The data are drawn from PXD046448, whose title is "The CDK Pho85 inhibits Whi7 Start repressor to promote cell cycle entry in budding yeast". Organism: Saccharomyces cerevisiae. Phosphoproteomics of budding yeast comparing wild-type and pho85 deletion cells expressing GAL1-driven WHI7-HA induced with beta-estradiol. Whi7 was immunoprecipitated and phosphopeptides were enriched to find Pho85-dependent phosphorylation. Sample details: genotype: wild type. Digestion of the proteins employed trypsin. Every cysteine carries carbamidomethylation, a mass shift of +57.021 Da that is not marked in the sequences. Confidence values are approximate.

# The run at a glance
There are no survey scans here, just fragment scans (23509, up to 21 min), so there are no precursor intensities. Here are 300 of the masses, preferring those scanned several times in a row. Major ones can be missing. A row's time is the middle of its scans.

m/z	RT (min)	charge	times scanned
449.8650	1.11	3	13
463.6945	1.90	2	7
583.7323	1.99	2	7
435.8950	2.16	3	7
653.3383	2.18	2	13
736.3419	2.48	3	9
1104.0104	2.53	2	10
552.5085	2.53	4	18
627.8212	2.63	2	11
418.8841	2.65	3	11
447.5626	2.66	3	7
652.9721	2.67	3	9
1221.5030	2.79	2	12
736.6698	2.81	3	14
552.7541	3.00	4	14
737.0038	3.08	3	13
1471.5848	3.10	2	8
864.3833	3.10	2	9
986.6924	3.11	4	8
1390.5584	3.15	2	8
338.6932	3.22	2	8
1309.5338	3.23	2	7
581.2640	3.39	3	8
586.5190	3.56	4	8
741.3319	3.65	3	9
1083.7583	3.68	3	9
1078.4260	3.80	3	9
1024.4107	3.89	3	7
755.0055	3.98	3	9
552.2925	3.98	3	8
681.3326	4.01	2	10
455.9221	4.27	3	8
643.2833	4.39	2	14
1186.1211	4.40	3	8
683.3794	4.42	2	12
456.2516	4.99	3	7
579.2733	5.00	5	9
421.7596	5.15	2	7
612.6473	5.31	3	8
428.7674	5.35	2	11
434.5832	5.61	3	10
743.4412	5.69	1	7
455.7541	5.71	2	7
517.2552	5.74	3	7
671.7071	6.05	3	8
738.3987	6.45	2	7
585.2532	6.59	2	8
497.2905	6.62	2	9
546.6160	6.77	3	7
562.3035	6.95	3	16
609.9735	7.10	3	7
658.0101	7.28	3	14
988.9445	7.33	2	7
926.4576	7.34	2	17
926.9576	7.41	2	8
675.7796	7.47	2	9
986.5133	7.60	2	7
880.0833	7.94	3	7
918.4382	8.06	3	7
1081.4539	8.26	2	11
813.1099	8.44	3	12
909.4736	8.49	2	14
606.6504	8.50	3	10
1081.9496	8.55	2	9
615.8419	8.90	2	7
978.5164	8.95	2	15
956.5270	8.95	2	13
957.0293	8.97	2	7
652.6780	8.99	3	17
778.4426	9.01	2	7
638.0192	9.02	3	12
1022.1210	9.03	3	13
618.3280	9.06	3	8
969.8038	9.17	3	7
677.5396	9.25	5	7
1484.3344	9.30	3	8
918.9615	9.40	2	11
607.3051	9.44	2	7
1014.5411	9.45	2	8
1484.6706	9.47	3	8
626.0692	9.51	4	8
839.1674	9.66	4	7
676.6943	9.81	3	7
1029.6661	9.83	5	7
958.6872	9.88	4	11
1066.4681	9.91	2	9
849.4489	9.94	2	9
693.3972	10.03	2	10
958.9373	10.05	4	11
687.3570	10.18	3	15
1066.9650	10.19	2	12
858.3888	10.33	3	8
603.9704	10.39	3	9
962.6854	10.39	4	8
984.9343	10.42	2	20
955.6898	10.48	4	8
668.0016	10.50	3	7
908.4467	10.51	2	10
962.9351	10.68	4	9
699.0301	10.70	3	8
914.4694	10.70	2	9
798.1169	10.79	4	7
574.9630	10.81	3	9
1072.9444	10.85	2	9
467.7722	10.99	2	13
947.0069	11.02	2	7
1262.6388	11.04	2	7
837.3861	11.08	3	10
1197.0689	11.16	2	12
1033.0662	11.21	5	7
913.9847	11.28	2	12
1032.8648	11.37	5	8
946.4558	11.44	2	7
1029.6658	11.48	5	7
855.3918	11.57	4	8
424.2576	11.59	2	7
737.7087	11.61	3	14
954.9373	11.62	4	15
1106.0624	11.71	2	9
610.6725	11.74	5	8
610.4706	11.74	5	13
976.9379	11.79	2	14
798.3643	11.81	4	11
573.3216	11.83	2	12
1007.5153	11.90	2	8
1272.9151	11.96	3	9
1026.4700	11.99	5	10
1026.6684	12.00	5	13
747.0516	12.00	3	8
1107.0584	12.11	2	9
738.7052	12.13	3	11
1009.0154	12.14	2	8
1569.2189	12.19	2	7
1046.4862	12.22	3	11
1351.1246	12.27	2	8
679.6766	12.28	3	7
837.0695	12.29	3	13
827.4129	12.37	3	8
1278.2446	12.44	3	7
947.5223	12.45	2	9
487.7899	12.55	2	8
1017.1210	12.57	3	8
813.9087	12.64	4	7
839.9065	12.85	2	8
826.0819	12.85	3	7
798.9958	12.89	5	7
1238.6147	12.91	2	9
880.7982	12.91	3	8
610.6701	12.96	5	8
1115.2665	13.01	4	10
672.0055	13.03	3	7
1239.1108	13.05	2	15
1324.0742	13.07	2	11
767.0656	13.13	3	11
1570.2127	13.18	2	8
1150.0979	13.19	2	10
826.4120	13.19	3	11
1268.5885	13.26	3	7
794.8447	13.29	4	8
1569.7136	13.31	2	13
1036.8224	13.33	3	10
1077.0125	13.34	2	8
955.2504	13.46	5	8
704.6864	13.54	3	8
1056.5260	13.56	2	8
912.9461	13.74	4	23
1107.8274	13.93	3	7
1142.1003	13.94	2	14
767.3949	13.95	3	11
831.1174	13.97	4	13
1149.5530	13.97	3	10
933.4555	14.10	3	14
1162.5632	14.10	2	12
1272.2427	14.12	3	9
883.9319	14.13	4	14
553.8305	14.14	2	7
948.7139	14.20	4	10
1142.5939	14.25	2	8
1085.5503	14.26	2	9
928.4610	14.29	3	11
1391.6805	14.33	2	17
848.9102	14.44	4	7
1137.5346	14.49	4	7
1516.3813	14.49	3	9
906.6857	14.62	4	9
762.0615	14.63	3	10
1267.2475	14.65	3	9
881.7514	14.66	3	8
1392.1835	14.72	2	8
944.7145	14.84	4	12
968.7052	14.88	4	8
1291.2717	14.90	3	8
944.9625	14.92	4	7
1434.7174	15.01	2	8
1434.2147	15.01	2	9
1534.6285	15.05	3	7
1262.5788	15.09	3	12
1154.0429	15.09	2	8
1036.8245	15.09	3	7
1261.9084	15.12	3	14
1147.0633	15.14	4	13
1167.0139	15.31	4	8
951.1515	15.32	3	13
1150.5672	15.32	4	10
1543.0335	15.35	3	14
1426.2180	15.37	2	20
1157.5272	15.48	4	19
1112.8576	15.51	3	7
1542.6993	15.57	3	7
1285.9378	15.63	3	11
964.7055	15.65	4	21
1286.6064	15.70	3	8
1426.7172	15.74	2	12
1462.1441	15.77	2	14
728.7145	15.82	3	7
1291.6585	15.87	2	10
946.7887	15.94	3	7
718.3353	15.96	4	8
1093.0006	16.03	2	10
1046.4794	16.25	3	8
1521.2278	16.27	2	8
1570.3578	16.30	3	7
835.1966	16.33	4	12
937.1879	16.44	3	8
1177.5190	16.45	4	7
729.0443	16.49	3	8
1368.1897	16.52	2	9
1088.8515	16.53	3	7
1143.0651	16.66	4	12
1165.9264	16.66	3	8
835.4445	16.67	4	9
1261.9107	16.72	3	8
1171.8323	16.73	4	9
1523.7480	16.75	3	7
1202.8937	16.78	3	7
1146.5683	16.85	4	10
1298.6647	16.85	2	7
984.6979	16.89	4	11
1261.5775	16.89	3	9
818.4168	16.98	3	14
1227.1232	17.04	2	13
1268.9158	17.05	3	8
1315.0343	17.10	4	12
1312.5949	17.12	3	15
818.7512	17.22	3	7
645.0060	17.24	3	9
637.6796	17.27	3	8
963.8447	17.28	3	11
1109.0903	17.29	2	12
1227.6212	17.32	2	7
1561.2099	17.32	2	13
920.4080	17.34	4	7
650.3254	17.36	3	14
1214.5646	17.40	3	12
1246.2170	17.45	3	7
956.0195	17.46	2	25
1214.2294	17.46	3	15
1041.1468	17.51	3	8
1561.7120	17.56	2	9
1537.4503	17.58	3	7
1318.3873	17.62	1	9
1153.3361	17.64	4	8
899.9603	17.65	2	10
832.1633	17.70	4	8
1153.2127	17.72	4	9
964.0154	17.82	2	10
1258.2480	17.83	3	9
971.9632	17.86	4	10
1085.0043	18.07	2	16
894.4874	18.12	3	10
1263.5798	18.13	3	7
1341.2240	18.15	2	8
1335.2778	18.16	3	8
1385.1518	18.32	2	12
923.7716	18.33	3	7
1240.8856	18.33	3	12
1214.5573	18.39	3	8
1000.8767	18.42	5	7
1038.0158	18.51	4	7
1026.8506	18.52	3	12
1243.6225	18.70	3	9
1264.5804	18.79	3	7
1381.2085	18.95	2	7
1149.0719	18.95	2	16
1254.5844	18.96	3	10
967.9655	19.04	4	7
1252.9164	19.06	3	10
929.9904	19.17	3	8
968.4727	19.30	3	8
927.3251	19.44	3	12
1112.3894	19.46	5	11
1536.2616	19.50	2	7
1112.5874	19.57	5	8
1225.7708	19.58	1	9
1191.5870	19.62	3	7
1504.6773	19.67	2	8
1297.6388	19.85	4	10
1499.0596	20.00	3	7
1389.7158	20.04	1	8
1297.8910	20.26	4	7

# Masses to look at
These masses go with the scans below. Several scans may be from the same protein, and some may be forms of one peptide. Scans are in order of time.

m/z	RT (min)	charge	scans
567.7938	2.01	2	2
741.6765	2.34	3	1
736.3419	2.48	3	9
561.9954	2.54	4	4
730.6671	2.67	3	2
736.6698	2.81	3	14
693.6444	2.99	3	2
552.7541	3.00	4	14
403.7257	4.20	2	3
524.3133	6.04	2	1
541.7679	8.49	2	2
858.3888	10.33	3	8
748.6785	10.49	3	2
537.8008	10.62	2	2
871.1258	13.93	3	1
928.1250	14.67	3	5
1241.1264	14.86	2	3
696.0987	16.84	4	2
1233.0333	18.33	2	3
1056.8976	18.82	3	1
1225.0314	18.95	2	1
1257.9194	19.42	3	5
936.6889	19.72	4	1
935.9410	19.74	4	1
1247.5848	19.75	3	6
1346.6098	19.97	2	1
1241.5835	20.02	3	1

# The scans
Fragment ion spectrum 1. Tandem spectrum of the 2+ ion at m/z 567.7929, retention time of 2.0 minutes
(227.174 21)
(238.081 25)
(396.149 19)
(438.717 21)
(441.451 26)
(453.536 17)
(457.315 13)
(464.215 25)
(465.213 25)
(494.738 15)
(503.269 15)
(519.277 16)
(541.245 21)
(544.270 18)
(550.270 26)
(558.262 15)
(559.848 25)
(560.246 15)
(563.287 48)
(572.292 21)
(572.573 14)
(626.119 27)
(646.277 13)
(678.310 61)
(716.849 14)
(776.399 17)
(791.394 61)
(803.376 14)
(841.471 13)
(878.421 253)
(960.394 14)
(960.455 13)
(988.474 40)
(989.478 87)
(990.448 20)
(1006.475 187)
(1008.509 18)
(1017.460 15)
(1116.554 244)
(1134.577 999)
Shortlist:
* KQSLDVSSDR (0.99)
Source protein: Large ribosomal subunit protein uL24B (RPL26B, P53221) (or a close relative)
Fragment assignments: 1134.577: precursor; 878.421: y8; 1006.475: y9; 989.478: y9-17; 791.394: y7; 678.310: y6; 563.287: y5; 988.474: y9-18; 464.215: y4; 494.738: y9-18^2+; 960.455: b9

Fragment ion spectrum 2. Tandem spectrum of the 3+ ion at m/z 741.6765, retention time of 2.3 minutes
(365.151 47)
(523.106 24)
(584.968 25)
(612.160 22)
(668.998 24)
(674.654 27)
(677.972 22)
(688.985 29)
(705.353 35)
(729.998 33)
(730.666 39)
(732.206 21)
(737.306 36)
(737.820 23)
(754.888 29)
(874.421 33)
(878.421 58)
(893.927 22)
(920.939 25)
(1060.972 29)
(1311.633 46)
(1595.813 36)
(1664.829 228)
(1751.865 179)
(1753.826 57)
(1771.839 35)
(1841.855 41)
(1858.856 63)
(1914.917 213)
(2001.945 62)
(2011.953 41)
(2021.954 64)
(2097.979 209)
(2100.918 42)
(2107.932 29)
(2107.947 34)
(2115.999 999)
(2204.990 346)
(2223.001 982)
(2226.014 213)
Shortlist: unknown

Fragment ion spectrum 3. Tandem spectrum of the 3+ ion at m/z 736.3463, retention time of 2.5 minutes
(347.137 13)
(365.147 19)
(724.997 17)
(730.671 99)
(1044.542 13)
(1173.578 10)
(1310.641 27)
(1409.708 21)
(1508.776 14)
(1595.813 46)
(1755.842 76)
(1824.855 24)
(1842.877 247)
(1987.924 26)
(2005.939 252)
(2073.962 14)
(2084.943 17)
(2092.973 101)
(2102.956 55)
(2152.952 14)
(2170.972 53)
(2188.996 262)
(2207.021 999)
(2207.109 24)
Shortlist:
* NSYSCSVVHEGLHNHHTTK (0.99)
Fragment assignments: 2207.021: precursor; 2005.939: y17; 1842.877: y16; 2092.973: y18; 730.671: precursor-17^3+; 1755.842: y15; 1595.813: y14; 1310.641: y11; 1987.924: y17-18; 1824.855: y16-18; 1409.708: y12; 365.147: b3; 1508.776: y13; 347.137: b3-18; 1044.542: y9; 1173.578: y10

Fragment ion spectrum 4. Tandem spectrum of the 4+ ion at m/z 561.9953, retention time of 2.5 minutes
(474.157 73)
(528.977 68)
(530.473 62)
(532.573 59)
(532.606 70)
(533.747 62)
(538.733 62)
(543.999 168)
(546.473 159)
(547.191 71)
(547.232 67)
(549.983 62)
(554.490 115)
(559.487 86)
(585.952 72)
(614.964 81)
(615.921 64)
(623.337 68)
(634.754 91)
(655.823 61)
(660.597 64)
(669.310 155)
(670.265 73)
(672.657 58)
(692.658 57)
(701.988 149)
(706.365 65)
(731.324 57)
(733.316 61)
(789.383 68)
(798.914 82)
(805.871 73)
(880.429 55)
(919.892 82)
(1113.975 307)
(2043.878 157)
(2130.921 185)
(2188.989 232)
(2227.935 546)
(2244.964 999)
Shortlist: not identified

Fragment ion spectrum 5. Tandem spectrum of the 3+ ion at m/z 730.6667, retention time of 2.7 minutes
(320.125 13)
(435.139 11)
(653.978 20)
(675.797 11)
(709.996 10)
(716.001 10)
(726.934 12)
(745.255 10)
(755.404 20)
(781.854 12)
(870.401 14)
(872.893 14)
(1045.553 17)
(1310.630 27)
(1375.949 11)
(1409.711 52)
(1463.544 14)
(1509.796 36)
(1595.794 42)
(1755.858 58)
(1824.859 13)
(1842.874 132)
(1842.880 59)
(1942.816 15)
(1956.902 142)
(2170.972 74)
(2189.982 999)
Shortlist:
* N[Ammonia-loss]SYSCSVVHEGLHNHHTTK (0.35)
Fragment assignments: 2189.982: precursor; 1842.874: y16; 1755.858: y15; 1409.711: y12; 1595.794: y14; 1310.630: y11; 1942.816: b17; 320.125: a3; 1824.859: y16-18

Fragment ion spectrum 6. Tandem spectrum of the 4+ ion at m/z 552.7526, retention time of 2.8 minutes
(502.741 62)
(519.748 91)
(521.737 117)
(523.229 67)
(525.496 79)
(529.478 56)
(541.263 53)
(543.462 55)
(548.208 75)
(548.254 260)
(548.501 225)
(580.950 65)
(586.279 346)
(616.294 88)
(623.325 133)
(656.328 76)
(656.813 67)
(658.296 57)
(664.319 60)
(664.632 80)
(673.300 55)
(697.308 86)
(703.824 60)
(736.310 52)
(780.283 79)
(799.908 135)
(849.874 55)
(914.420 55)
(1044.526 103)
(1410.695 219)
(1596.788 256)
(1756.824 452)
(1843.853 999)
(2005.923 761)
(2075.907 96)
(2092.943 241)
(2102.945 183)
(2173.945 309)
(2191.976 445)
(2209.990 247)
Shortlist: unidentified

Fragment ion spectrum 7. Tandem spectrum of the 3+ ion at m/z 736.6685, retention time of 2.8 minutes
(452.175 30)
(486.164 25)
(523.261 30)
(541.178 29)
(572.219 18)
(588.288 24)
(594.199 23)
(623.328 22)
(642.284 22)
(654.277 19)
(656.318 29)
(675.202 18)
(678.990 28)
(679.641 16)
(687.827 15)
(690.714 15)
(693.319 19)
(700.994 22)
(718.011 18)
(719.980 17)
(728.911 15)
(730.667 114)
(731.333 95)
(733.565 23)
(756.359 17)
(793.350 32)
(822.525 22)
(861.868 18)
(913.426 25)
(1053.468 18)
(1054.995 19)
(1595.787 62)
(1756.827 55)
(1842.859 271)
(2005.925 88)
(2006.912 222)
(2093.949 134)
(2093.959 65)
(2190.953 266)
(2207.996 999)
Relative to scan 3, this peptide measures about 0.97 Da heavier. Shifted by that mass: scan 3's y15 to 1756.827, y17 to 2006.912, y18 to 2093.949.
Shortlist:
* NSYSCSVVHEGLHN[Deamidated]HHTTK (0.75)
Fragment assignments: 2207.996: precursor; 2006.912: y17; 2093.949: y18; 730.667: precursor-18^3+; 1756.827: y15; 793.350: b14^2+; 452.175: b4; 523.261: y9^2+; 656.318: y11^2+; 913.426: y16-18^2+; 594.199: b5-18; 623.328: y5; 861.868: b15^2+

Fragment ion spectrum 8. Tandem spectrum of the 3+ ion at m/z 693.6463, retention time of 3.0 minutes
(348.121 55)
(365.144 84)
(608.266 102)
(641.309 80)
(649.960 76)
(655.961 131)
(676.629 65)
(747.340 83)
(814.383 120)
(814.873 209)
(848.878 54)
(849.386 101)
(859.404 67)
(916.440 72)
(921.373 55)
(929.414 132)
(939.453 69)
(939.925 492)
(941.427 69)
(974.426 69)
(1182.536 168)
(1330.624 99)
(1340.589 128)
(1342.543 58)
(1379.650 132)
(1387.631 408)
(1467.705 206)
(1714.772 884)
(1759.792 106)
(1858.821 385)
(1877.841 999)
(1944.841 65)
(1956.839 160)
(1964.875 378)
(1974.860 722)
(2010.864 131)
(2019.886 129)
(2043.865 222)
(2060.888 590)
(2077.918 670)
Relative to scan 3, this peptide measures about 128.10 Da lighter. Shared peaks include that scan's b3. Moved by the same mass: that scan's y9 to 916.440 (y8 here), y11 to 1182.536 (y10 here), y14 to 1467.705 (y13 here), y16 to 1714.772 (y15 here), y17 to 1877.841 (y16 here).
Shortlist:
* NSYSCSVVHEGLHNHHTT (0.99)
Fragment assignments: 1877.841: y16; 1714.772: y15; 1858.821: b16; 1964.875: y17; 1467.705: y13; 1182.536: y10; 814.383: y14^2+; 849.386: y15-17^2+; 365.144: b3; 641.309: y11^2+; 916.440: y8; 974.426: y17-17^2+; 859.404: y7; 348.121: b3-17; 848.878: y15-18^2+

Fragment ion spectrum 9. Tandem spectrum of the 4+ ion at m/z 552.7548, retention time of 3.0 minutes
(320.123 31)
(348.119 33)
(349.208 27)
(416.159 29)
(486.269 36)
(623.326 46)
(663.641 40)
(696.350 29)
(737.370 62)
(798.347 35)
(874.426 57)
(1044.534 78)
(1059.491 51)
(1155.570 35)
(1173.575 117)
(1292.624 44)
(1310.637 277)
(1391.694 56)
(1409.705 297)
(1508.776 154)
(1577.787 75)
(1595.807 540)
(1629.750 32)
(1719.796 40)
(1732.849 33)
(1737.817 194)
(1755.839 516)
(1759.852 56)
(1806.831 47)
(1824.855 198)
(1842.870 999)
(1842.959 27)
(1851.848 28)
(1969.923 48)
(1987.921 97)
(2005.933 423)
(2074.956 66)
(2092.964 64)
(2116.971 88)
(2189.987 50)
Against scan 3, the neutral mass is about 0.97 Da heavier. The peaks in common include scan 3's y11, y12, y13, y14, y15, y16, y17 and y18.
Shortlist:
* N[Deamidated]SYSCSVVHEGLHNHHTTK (0.60)
* NSYSCSVVHEGLHNHHTTK isolated at M+1 (0.35)
Fragment assignments for the first candidate: 1842.870: y16; 1595.807: y14; 1755.839: y15; 2005.933: y17; 1409.705: y12; 1310.637: y11; 1824.855: y16-18; 1737.817: y15-18; 1508.776: y13; 1173.575: y10; 1987.921: y17-18; 1044.534: y9; 1577.787: y14-18; 2074.956: y18-18; 2092.964: y18; 737.370: y6; 874.426: y7; 1391.694: y12-18; 623.326: y5; 1292.624: y11-18; 486.269: y4; 1155.570: y10-18; 348.119: b3-18; 696.350: y12-18^2+; 349.208: y3

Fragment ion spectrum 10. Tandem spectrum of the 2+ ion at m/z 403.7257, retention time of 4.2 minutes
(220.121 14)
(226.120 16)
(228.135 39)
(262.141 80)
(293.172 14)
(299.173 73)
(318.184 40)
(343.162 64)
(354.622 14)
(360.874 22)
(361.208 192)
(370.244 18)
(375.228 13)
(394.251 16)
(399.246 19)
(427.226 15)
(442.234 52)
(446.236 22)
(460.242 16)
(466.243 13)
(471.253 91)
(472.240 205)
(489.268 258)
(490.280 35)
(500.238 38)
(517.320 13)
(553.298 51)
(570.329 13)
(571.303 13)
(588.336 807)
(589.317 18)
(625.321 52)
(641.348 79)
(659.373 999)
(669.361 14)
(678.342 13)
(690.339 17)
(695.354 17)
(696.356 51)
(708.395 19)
Shortlist:
* FAVQVDK (0.99)
Source protein: Large ribosomal subunit protein uL24B (RPL26B, P53221) (or a close relative)
Fragment assignments: 659.373: y6; 588.336: y5; 489.268: y4; 472.240: y4-17; 361.208: y3; 471.253: y4-18; 262.141: y2; 299.173: internal-AVQ; 343.162: internal-QVD; 318.184: b3; 228.135: internal-VQ; 446.236: b4; 570.329: y5-18; 571.303: y5-17

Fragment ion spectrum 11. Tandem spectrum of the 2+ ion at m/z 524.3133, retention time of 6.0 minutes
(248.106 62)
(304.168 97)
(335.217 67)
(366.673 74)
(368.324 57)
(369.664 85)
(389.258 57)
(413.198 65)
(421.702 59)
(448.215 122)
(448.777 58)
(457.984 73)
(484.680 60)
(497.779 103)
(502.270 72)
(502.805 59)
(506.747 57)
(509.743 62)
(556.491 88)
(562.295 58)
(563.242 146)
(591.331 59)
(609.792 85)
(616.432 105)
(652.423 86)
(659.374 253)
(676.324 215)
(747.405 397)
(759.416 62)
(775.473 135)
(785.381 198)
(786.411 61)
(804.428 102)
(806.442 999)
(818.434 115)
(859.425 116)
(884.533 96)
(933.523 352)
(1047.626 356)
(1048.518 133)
Shortlist:
* LKFAVQVDK (0.90)
Source protein: Large ribosomal subunit protein uL24B (RPL26B, P53221) (or a close relative)
Fragment assignments: 806.442: y7; 1047.626: precursor; 659.374: y6; 389.258: b3

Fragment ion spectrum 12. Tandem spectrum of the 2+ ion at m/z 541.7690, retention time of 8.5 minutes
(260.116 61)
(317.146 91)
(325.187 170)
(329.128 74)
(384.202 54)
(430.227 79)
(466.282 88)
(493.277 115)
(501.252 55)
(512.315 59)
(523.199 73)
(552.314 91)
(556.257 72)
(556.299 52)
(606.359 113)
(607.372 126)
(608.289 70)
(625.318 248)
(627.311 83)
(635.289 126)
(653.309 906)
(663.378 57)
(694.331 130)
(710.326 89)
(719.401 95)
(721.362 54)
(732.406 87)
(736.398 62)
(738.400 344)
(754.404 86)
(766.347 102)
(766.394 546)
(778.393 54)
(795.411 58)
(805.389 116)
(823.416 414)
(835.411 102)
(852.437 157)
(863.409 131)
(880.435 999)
Shortlist:
* CPAPNLLGGPS (0.99)
Fragment assignments: 880.435: b9; 653.309: b6; 766.394: b7; 823.416: b8; 738.400: a7; 325.187: internal-PNL; 852.437: a9; 863.409: b9-17; 635.289: b6-18; 493.277: internal-PAPNL; 606.359: internal-PAPNLL; 552.314: internal-PNLLGG; 317.146: y4; 754.404: y8; 430.227: y5; 329.128: b3; 523.199: b5-17; 736.398: y8-18

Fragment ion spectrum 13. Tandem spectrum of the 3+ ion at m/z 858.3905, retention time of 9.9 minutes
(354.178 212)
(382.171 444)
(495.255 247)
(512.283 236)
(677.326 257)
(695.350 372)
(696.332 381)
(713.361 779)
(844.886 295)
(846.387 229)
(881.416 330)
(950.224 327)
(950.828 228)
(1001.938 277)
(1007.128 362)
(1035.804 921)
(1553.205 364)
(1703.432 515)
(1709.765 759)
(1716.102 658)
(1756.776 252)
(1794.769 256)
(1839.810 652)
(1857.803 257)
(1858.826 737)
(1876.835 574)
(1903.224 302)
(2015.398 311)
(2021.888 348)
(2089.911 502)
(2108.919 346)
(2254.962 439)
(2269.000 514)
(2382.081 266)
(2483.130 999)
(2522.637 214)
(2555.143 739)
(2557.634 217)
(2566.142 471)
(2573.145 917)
Shortlist: no reliable match

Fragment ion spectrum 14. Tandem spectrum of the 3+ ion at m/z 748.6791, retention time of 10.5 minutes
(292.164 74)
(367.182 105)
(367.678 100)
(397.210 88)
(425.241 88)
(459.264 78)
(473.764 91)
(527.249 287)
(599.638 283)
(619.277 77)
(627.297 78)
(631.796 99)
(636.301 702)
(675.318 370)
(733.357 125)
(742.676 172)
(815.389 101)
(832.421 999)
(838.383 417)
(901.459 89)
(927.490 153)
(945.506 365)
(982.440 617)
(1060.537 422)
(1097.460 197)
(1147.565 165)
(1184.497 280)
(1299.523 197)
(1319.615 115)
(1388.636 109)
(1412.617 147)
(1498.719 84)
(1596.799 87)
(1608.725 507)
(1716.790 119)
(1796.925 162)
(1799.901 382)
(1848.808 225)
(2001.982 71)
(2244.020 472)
Shortlist:
* YKNTEPVLDSDGSYFMYSK (0.99)
Fragment assignments: 832.421: b7; 636.301: b5; 982.440: y8; 1608.725: y14; 2244.020: precursor; 1060.537: b9; 838.383: y6; 675.318: y5; 945.506: b8; 1184.497: y10; 1097.460: y9; 1299.523: y11; 742.676: precursor-18^3+; 1147.565: b10; 927.490: b8-18; 1412.617: y12; 733.357: b6; 1716.790: b15; 1319.615: b12; 1388.636: b13-18; 367.182: b6^2+; 815.389: b7-17; 631.796: b11^2+; 425.241: internal-PVLD; 397.210: y3; 627.297: internal-PVLDSD; 619.277: b5-17; 292.164: b2

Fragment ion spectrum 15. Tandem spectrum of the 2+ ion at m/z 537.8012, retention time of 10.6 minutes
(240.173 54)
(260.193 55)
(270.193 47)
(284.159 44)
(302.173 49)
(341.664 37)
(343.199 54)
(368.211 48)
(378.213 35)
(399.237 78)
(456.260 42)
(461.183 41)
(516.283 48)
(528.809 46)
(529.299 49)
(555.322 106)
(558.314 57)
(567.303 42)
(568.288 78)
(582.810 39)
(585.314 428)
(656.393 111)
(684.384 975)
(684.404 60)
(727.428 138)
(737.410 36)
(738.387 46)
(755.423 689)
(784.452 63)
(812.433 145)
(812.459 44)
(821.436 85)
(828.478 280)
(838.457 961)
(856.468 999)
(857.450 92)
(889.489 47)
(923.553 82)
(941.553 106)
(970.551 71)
Shortlist:
* RLEWVATIS (0.99)
Fragment assignments: 856.468: b7; 684.384: b5; 838.457: b7-18; 755.423: b6; 585.314: b4; 828.478: a7; 727.428: a6; 656.393: a5; 399.237: b3; 568.288: b4-17; 302.173: y3-18; 270.193: b2; 738.387: b6-17; 284.159: b4-18^2+; 567.303: b4-18; 737.410: b6-18; 378.213: b6^2+

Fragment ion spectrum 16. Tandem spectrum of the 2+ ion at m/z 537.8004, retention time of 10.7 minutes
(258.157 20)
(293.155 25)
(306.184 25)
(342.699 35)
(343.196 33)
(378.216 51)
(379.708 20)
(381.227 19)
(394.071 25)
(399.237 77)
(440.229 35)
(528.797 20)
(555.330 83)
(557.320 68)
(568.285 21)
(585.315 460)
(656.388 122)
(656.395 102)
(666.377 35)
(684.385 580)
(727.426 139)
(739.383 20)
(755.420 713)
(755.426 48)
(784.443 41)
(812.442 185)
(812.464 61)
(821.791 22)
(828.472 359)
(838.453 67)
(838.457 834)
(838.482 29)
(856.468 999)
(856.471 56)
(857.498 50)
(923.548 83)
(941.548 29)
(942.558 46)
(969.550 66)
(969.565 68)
The same precursor as scan 15 and at about the same time. Recurring here: that scan's b3, b4, b5, b6, b6^2+ and b7.
Shortlist:
* RLEWVATIS (0.98)
Fragment assignments: 856.468: b7; 838.457: b7-18; 755.420: b6; 684.385: b5; 585.315: b4; 828.472: a7; 727.426: a6; 656.388: a5; 399.237: b3; 557.320: a4; 969.550: b8; 378.216: b6^2+; 666.377: b5-18; 342.699: b5^2+; 293.155: b4^2+; 568.285: b4-17; 528.797: precursor-18^2+; 381.227: b3-18

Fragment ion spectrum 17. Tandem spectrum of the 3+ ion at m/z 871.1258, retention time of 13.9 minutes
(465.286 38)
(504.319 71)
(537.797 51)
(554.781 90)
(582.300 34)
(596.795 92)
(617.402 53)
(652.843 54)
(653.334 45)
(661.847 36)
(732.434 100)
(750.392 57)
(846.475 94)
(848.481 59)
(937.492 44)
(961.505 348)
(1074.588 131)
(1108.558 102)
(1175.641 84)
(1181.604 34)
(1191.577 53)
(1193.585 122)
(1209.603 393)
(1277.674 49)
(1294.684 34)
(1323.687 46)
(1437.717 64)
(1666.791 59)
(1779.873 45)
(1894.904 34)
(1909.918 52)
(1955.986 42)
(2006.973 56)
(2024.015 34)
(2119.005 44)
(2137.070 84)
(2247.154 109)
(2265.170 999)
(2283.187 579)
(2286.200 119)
Shortlist: no confident match

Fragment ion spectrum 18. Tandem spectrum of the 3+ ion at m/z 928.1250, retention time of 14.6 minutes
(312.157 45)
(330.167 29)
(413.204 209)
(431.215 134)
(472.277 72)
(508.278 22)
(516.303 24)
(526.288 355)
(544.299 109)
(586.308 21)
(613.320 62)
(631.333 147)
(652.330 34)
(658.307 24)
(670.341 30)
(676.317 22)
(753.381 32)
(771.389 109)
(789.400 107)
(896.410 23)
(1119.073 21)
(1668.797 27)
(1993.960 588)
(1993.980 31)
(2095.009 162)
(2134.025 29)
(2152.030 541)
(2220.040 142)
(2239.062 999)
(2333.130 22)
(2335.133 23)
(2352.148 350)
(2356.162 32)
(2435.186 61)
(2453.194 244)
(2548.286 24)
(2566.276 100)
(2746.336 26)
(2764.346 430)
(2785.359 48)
Shortlist: unassigned

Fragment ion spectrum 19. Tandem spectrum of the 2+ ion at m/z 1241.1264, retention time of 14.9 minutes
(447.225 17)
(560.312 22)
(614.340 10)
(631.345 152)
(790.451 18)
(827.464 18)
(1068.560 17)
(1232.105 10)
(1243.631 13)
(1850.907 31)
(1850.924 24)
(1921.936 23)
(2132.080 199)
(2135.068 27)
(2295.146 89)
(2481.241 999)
Shortlist:
* SVYPLAPVCGDTTGSSVTLGCLVK (0.90)
Fragment assignments: 2481.241: precursor; 2132.080: y21; 631.345: b6; 2295.146: y22; 1850.907: y18; 1921.936: y19; 560.312: b5; 827.464: b8; 790.451: y7; 447.225: b4

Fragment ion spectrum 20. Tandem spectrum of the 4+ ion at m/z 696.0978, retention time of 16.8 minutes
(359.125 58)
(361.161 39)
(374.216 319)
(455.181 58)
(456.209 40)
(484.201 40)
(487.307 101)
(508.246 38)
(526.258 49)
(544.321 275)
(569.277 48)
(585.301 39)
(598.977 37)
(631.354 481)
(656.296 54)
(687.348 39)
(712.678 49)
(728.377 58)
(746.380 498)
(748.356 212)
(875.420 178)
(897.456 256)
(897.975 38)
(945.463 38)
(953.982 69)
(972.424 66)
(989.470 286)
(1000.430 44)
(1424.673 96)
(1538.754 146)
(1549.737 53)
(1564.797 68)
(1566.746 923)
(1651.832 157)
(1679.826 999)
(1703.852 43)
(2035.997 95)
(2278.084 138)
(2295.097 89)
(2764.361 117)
Shortlist:
* DKASLNDDSLHDLAALLNEDSGIAQR (0.90)
Source protein: Nucleolar protein 56 (NOP56, Q12460)
Fragment assignments: 1679.826: b16; 1566.746: b15; 746.380: y7; 631.354: y6; 374.216: y3; 989.470: y9; 544.321: y5; 748.356: b14^2+; 875.420: y8; 1651.832: a16; 1538.754: a15; 1424.673: b13; 2035.997: b19; 2295.097: b22; 953.982: b18^2+; 728.377: y7-18; 656.296: b12^2+; 945.463: b18-17^2+

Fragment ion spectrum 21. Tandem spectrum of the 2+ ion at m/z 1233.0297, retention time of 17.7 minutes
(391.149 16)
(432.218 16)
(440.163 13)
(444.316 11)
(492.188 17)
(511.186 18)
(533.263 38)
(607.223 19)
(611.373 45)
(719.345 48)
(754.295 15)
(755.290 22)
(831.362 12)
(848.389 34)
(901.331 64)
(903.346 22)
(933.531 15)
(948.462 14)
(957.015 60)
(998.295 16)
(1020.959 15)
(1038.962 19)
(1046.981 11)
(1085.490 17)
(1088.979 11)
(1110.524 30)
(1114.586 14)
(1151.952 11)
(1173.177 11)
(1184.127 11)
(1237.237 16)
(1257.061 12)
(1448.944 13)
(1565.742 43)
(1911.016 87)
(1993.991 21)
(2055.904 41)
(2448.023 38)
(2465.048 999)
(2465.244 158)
Shortlist:
* CMVTDFM[Oxidation]PEDIYVEWTNNGK (0.90)
Fragment assignments: 2465.048: precursor; 901.331: b7; 719.345: y6; 533.263: y5; 848.389: y7; 1110.524: y9; 607.223: b5; 492.188: b4; 391.149: b3; 432.218: y4; 754.295: b6; 831.362: y7-17

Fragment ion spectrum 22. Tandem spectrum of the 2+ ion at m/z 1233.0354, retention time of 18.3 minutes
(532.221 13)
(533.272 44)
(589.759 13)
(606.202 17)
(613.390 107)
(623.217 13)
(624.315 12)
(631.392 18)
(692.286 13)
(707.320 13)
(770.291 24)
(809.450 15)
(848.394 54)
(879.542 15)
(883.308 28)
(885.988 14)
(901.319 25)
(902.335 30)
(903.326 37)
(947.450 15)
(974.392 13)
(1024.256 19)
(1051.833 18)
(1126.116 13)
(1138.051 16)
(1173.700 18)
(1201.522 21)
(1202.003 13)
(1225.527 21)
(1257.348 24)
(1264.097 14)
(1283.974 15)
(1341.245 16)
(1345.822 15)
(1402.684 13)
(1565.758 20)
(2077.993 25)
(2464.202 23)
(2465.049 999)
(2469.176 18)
Same precursor as scan 21. A modification may sit on another residue here, which would move the fragments between the two sites. Recurring here: that scan's b7, y5 and y7.
Shortlist:
* CM[Oxidation]VTDFMPEDIYVEWTNNGK (0.90)
Fragment assignments: 2465.049: precursor; 848.394: y7; 533.272: y5; 883.308: b7-18; 901.319: b7; 770.291: b6; 947.450: y8; 623.217: b5

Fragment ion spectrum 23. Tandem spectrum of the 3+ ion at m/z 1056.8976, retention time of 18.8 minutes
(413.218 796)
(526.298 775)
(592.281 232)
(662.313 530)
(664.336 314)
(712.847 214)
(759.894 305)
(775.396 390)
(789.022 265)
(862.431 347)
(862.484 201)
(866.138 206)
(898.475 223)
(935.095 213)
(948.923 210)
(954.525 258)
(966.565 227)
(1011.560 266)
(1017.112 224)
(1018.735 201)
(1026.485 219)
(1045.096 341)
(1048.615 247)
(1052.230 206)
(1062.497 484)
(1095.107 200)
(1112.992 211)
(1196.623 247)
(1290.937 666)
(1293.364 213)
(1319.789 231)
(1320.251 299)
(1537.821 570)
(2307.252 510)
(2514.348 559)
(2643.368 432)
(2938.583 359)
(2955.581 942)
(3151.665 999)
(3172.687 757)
Shortlist:
* NVQALEIELQSQLALKQSLEASLAETEGR (0.90)
Source protein: Keratin, type I cytoskeletal 10 (KRT10, P13645, Homo sapiens) (or a close relative), a common contaminant
Fragment assignments: 2955.581: y27; 413.218: b4; 526.298: b5; 1537.821: b14; 2514.348: y23; 662.313: y6; 2307.252: b21; 1062.497: y10; 2643.368: y24; 775.396: y7; 2938.583: y27-17; 862.431: y8; 1045.096: b19-18^2+; 759.894: y14^2+

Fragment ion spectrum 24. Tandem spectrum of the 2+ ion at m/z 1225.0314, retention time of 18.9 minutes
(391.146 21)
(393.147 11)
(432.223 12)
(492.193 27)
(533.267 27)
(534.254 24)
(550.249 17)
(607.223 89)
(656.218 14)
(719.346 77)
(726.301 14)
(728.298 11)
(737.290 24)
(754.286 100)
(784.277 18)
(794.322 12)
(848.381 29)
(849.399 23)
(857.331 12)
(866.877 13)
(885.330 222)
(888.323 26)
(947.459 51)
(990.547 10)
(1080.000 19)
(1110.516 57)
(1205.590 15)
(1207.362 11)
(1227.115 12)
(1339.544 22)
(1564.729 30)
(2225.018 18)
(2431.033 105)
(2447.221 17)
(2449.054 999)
Relative to scan 21, this peptide measures about 16.00 Da lighter. The peaks in common include that scan's b4, b5, b6, y4, y5, y6, y7 and y9. Shifted by that mass: scan 21's b7 to 885.330.
Shortlist:
* CMVTDFMPEDIYVEWTNNGK (0.99)
Fragment assignments: 2449.054: precursor; 885.330: b7; 754.286: b6; 607.223: b5; 719.346: y6; 1110.516: y9; 947.459: y8; 1564.729: y13; 848.381: y7; 492.193: b4; 533.267: y5; 1339.544: b11; 391.146: b3; 1205.590: y10-18; 432.223: y4; 857.331: a7

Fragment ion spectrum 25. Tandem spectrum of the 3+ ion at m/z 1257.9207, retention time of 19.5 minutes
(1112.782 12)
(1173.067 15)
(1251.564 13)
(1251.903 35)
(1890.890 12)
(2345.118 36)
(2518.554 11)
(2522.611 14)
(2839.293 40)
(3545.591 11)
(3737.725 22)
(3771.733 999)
Shortlist:
* QVTLTCMVTDFMPEDIYVEW[Dioxidation]TNNGKTELNYK (0.30)
Fragment assignments: 3771.733: precursor; 2839.293: y23; 2345.118: y19; 1251.903: precursor-18^3+; 1173.067: y19^2+; 1890.890: y15

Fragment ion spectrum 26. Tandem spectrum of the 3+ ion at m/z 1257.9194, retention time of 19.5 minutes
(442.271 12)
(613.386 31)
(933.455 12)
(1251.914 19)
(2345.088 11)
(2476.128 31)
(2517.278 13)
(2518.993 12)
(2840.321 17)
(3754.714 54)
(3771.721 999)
Shortlist:
* QVTLTCMVTDFMPEDIYVEW[Dioxidation]TNNGKTELNYK (0.30)
Fragment assignments: 3771.721: precursor; 2476.128: y20; 1251.914: precursor-18^3+; 442.271: b4; 933.455: b8; 2345.088: y19

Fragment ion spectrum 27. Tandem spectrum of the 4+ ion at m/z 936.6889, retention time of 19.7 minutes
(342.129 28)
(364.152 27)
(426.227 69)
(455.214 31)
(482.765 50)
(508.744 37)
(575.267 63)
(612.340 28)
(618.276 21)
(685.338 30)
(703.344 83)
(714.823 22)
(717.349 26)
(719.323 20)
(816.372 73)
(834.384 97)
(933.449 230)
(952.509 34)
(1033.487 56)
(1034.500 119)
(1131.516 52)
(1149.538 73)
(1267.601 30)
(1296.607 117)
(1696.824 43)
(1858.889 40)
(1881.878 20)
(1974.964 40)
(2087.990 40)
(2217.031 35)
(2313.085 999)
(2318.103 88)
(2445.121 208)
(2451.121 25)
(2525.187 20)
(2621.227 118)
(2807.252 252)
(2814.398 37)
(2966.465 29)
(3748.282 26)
Shortlist: unknown

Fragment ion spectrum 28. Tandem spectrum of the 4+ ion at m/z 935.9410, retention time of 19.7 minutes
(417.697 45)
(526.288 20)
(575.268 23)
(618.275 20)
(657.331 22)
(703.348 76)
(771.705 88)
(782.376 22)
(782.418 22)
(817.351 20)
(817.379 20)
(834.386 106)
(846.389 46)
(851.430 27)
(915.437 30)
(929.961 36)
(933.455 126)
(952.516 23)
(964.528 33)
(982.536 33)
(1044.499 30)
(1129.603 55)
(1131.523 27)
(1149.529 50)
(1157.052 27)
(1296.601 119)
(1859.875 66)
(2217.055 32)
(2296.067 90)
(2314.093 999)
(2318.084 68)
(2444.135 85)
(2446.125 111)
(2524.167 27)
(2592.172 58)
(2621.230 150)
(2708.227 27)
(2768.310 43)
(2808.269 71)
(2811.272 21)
Shortlist:
* QVTLTCMVTDFMPEDIYVEWTNN[Deamidated]GKTELNYK (0.70)
* QVTLTCMVTDFMPEDIYVEWTN[Deamidated]NGKTELNYK (0.10)
Fragment assignments for the first candidate: 2314.093: y19; 933.455: b8; 1296.601: b11; 834.386: b7; 2296.067: y19-18; 703.348: b6; 2808.269: y23; 1859.875: y15; 2592.172: y21; 1149.529: b10; 2217.055: y18; 915.437: b8-18; 1044.499: y17^2+; 1131.523: b10-18; 952.516: y8; 618.275: internal-PEDIY; 817.351: b7-17; 526.288: b5-17

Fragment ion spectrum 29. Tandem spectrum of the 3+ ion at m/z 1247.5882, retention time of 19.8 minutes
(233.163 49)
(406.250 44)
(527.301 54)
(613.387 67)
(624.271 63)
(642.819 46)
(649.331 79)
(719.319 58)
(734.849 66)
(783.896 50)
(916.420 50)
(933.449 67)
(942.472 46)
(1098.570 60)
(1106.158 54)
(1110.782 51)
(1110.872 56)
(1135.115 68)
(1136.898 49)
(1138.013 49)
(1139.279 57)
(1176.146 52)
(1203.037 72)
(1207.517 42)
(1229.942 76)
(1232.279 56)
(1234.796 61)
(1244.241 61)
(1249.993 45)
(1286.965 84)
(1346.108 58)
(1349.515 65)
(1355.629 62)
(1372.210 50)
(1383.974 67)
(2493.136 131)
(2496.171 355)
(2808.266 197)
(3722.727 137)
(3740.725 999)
Shortlist:
* QVTLTCMVTDFMPEDIYVEWTNN[Deamidated]GKTELNYK (0.30)
* QVTLTCMVTDFMPEDIYVEWTN[Deamidated]NGKTELNYK (0.05)
Fragment assignments for the first candidate: 3740.725: precursor; 2808.266: y23; 649.331: y5-17; 933.449: b8; 734.849: y12^2+; 916.420: b8-17

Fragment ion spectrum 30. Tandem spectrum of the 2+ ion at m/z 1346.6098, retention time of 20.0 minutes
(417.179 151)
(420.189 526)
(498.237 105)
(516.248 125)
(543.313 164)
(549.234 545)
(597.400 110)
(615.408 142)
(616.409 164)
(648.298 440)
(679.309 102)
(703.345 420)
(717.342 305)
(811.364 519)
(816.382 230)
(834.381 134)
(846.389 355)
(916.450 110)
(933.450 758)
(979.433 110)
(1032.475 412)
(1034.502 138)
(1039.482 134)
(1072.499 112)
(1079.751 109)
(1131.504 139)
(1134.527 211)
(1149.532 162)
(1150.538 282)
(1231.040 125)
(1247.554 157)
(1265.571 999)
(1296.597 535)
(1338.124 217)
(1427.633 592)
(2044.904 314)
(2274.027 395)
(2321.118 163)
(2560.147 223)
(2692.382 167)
Shortlist:
* QVTLTCMVTDFMPEDIYVEWTN (0.98)
Fragment assignments: 1265.571: y10; 933.450: b8; 1427.633: b12; 549.234: y4; 1296.597: b11; 420.189: y3; 811.364: y6; 648.298: y5; 703.345: b6; 2044.904: b17; 717.342: internal-PEDIYV; 816.382: b7-18; 2560.147: b21; 543.313: b5; 1149.532: b10; 1247.554: y10-18; 417.179: internal-EWT; 1131.504: b10-18; 1034.502: b9; 834.381: b7; 1039.482: y8; 516.248: internal-VEWT

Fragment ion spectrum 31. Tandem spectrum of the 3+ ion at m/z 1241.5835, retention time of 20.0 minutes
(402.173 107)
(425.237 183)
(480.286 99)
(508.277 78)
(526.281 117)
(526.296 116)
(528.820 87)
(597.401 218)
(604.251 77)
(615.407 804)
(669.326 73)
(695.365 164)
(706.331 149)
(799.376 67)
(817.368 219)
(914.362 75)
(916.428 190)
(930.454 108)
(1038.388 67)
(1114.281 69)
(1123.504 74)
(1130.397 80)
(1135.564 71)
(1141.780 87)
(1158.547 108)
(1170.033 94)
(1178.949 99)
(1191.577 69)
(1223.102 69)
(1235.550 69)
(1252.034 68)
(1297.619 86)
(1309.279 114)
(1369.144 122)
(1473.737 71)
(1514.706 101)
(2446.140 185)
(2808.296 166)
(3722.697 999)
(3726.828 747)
Shortlist:
* [Gln->pyro-Glu]-QVTLTCMVTDFMPEDIYVEWTNNGKTELNYK (0.60)
Fragment assignments: 3722.697: precursor; 817.368: b7; 916.428: b8; 425.237: b4; 526.281: b5; 508.277: b5-18; 1235.550: precursor-18^3+

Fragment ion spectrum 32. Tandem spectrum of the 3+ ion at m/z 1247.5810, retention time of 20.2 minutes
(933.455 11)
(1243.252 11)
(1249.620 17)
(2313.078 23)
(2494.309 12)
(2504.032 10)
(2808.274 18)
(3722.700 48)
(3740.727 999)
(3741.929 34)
Shortlist:
* QVTLTCMVTDFMPEDIYVEWTNN[Deamidated]GKTELNYK (0.40)
* QVTLTCMVTDFMPEDIYVEWTNNGKTELN[Deamidated]YK (0.05)
* QVTLTCMVTDFMPEDIYVEWTN[Deamidated]NGKTELNYK (0.05)
* QVTLTCMVTDFMPEDIYVEWTNNGKTELNYK isolated at M+1 (0.05)
Fragment assignments for the first candidate: 3740.727: precursor; 2808.274: y23; 933.455: b8

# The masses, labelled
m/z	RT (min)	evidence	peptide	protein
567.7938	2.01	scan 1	KQSLDVSSDR	RPL26B (or a close relative)
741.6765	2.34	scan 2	unknown	-
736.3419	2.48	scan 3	NSYSCSVVHEGLHNHHTTK	-
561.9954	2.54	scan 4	unknown	-
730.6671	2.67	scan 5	N[Ammonia-loss]SYSCSVVHEGLHNHHTTK (only a guess)	-
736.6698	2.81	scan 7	NSYSCSVVHEGLHN[Deamidated]HHTTK (uncertain)	-
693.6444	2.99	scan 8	NSYSCSVVHEGLHNHHTT	-
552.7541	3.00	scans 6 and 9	N[Deamidated]SYSCSVVHEGLHNHHTTK (uncertain)	-
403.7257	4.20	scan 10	FAVQVDK	RPL26B (or a close relative)
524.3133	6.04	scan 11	LKFAVQVDK	RPL26B (or a close relative)
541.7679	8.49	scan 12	CPAPNLLGGPS	-
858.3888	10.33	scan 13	unknown	-
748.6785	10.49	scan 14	YKNTEPVLDSDGSYFMYSK	-
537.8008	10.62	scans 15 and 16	RLEWVATIS	-
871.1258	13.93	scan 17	unknown	-
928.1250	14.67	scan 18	unknown	-
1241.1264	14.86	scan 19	SVYPLAPVCGDTTGSSVTLGCLVK	-
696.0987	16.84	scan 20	DKASLNDDSLHDLAALLNEDSGIAQR	NOP56
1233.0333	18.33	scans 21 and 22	CMVTDFM[Oxidation]PEDIYVEWTNNGK	-
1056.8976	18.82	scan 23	NVQALEIELQSQLALKQSLEASLAETEGR	KRT10 of Homo sapiens (or a close relative), a contaminant
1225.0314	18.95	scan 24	CMVTDFMPEDIYVEWTNNGK	-
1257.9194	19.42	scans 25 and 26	QVTLTCMVTDFMPEDIYVEW[Dioxidation]TNNGKTELNYK (only a guess)	-
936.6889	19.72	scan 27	unknown	-
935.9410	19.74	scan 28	QVTLTCMVTDFMPEDIYVEWTNN[Deamidated]GKTELNYK (site uncertain)	-
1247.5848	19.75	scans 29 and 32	QVTLTCMVTDFMPEDIYVEWTNN[Deamidated]GKTELNYK (only a guess)	-
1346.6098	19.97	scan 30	QVTLTCMVTDFMPEDIYVEWTN	-
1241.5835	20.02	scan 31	[Gln->pyro-Glu]-QVTLTCMVTDFMPEDIYVEWTNNGKTELNYK (uncertain)	-

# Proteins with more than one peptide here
- Scans 1, 10 and 11: 3 peptides of Large ribosomal subunit protein uL24B (RPL26B, P53221). These scans cover residues 3-12 and 76-84 of its 127 residues. Each could also come from a close relative.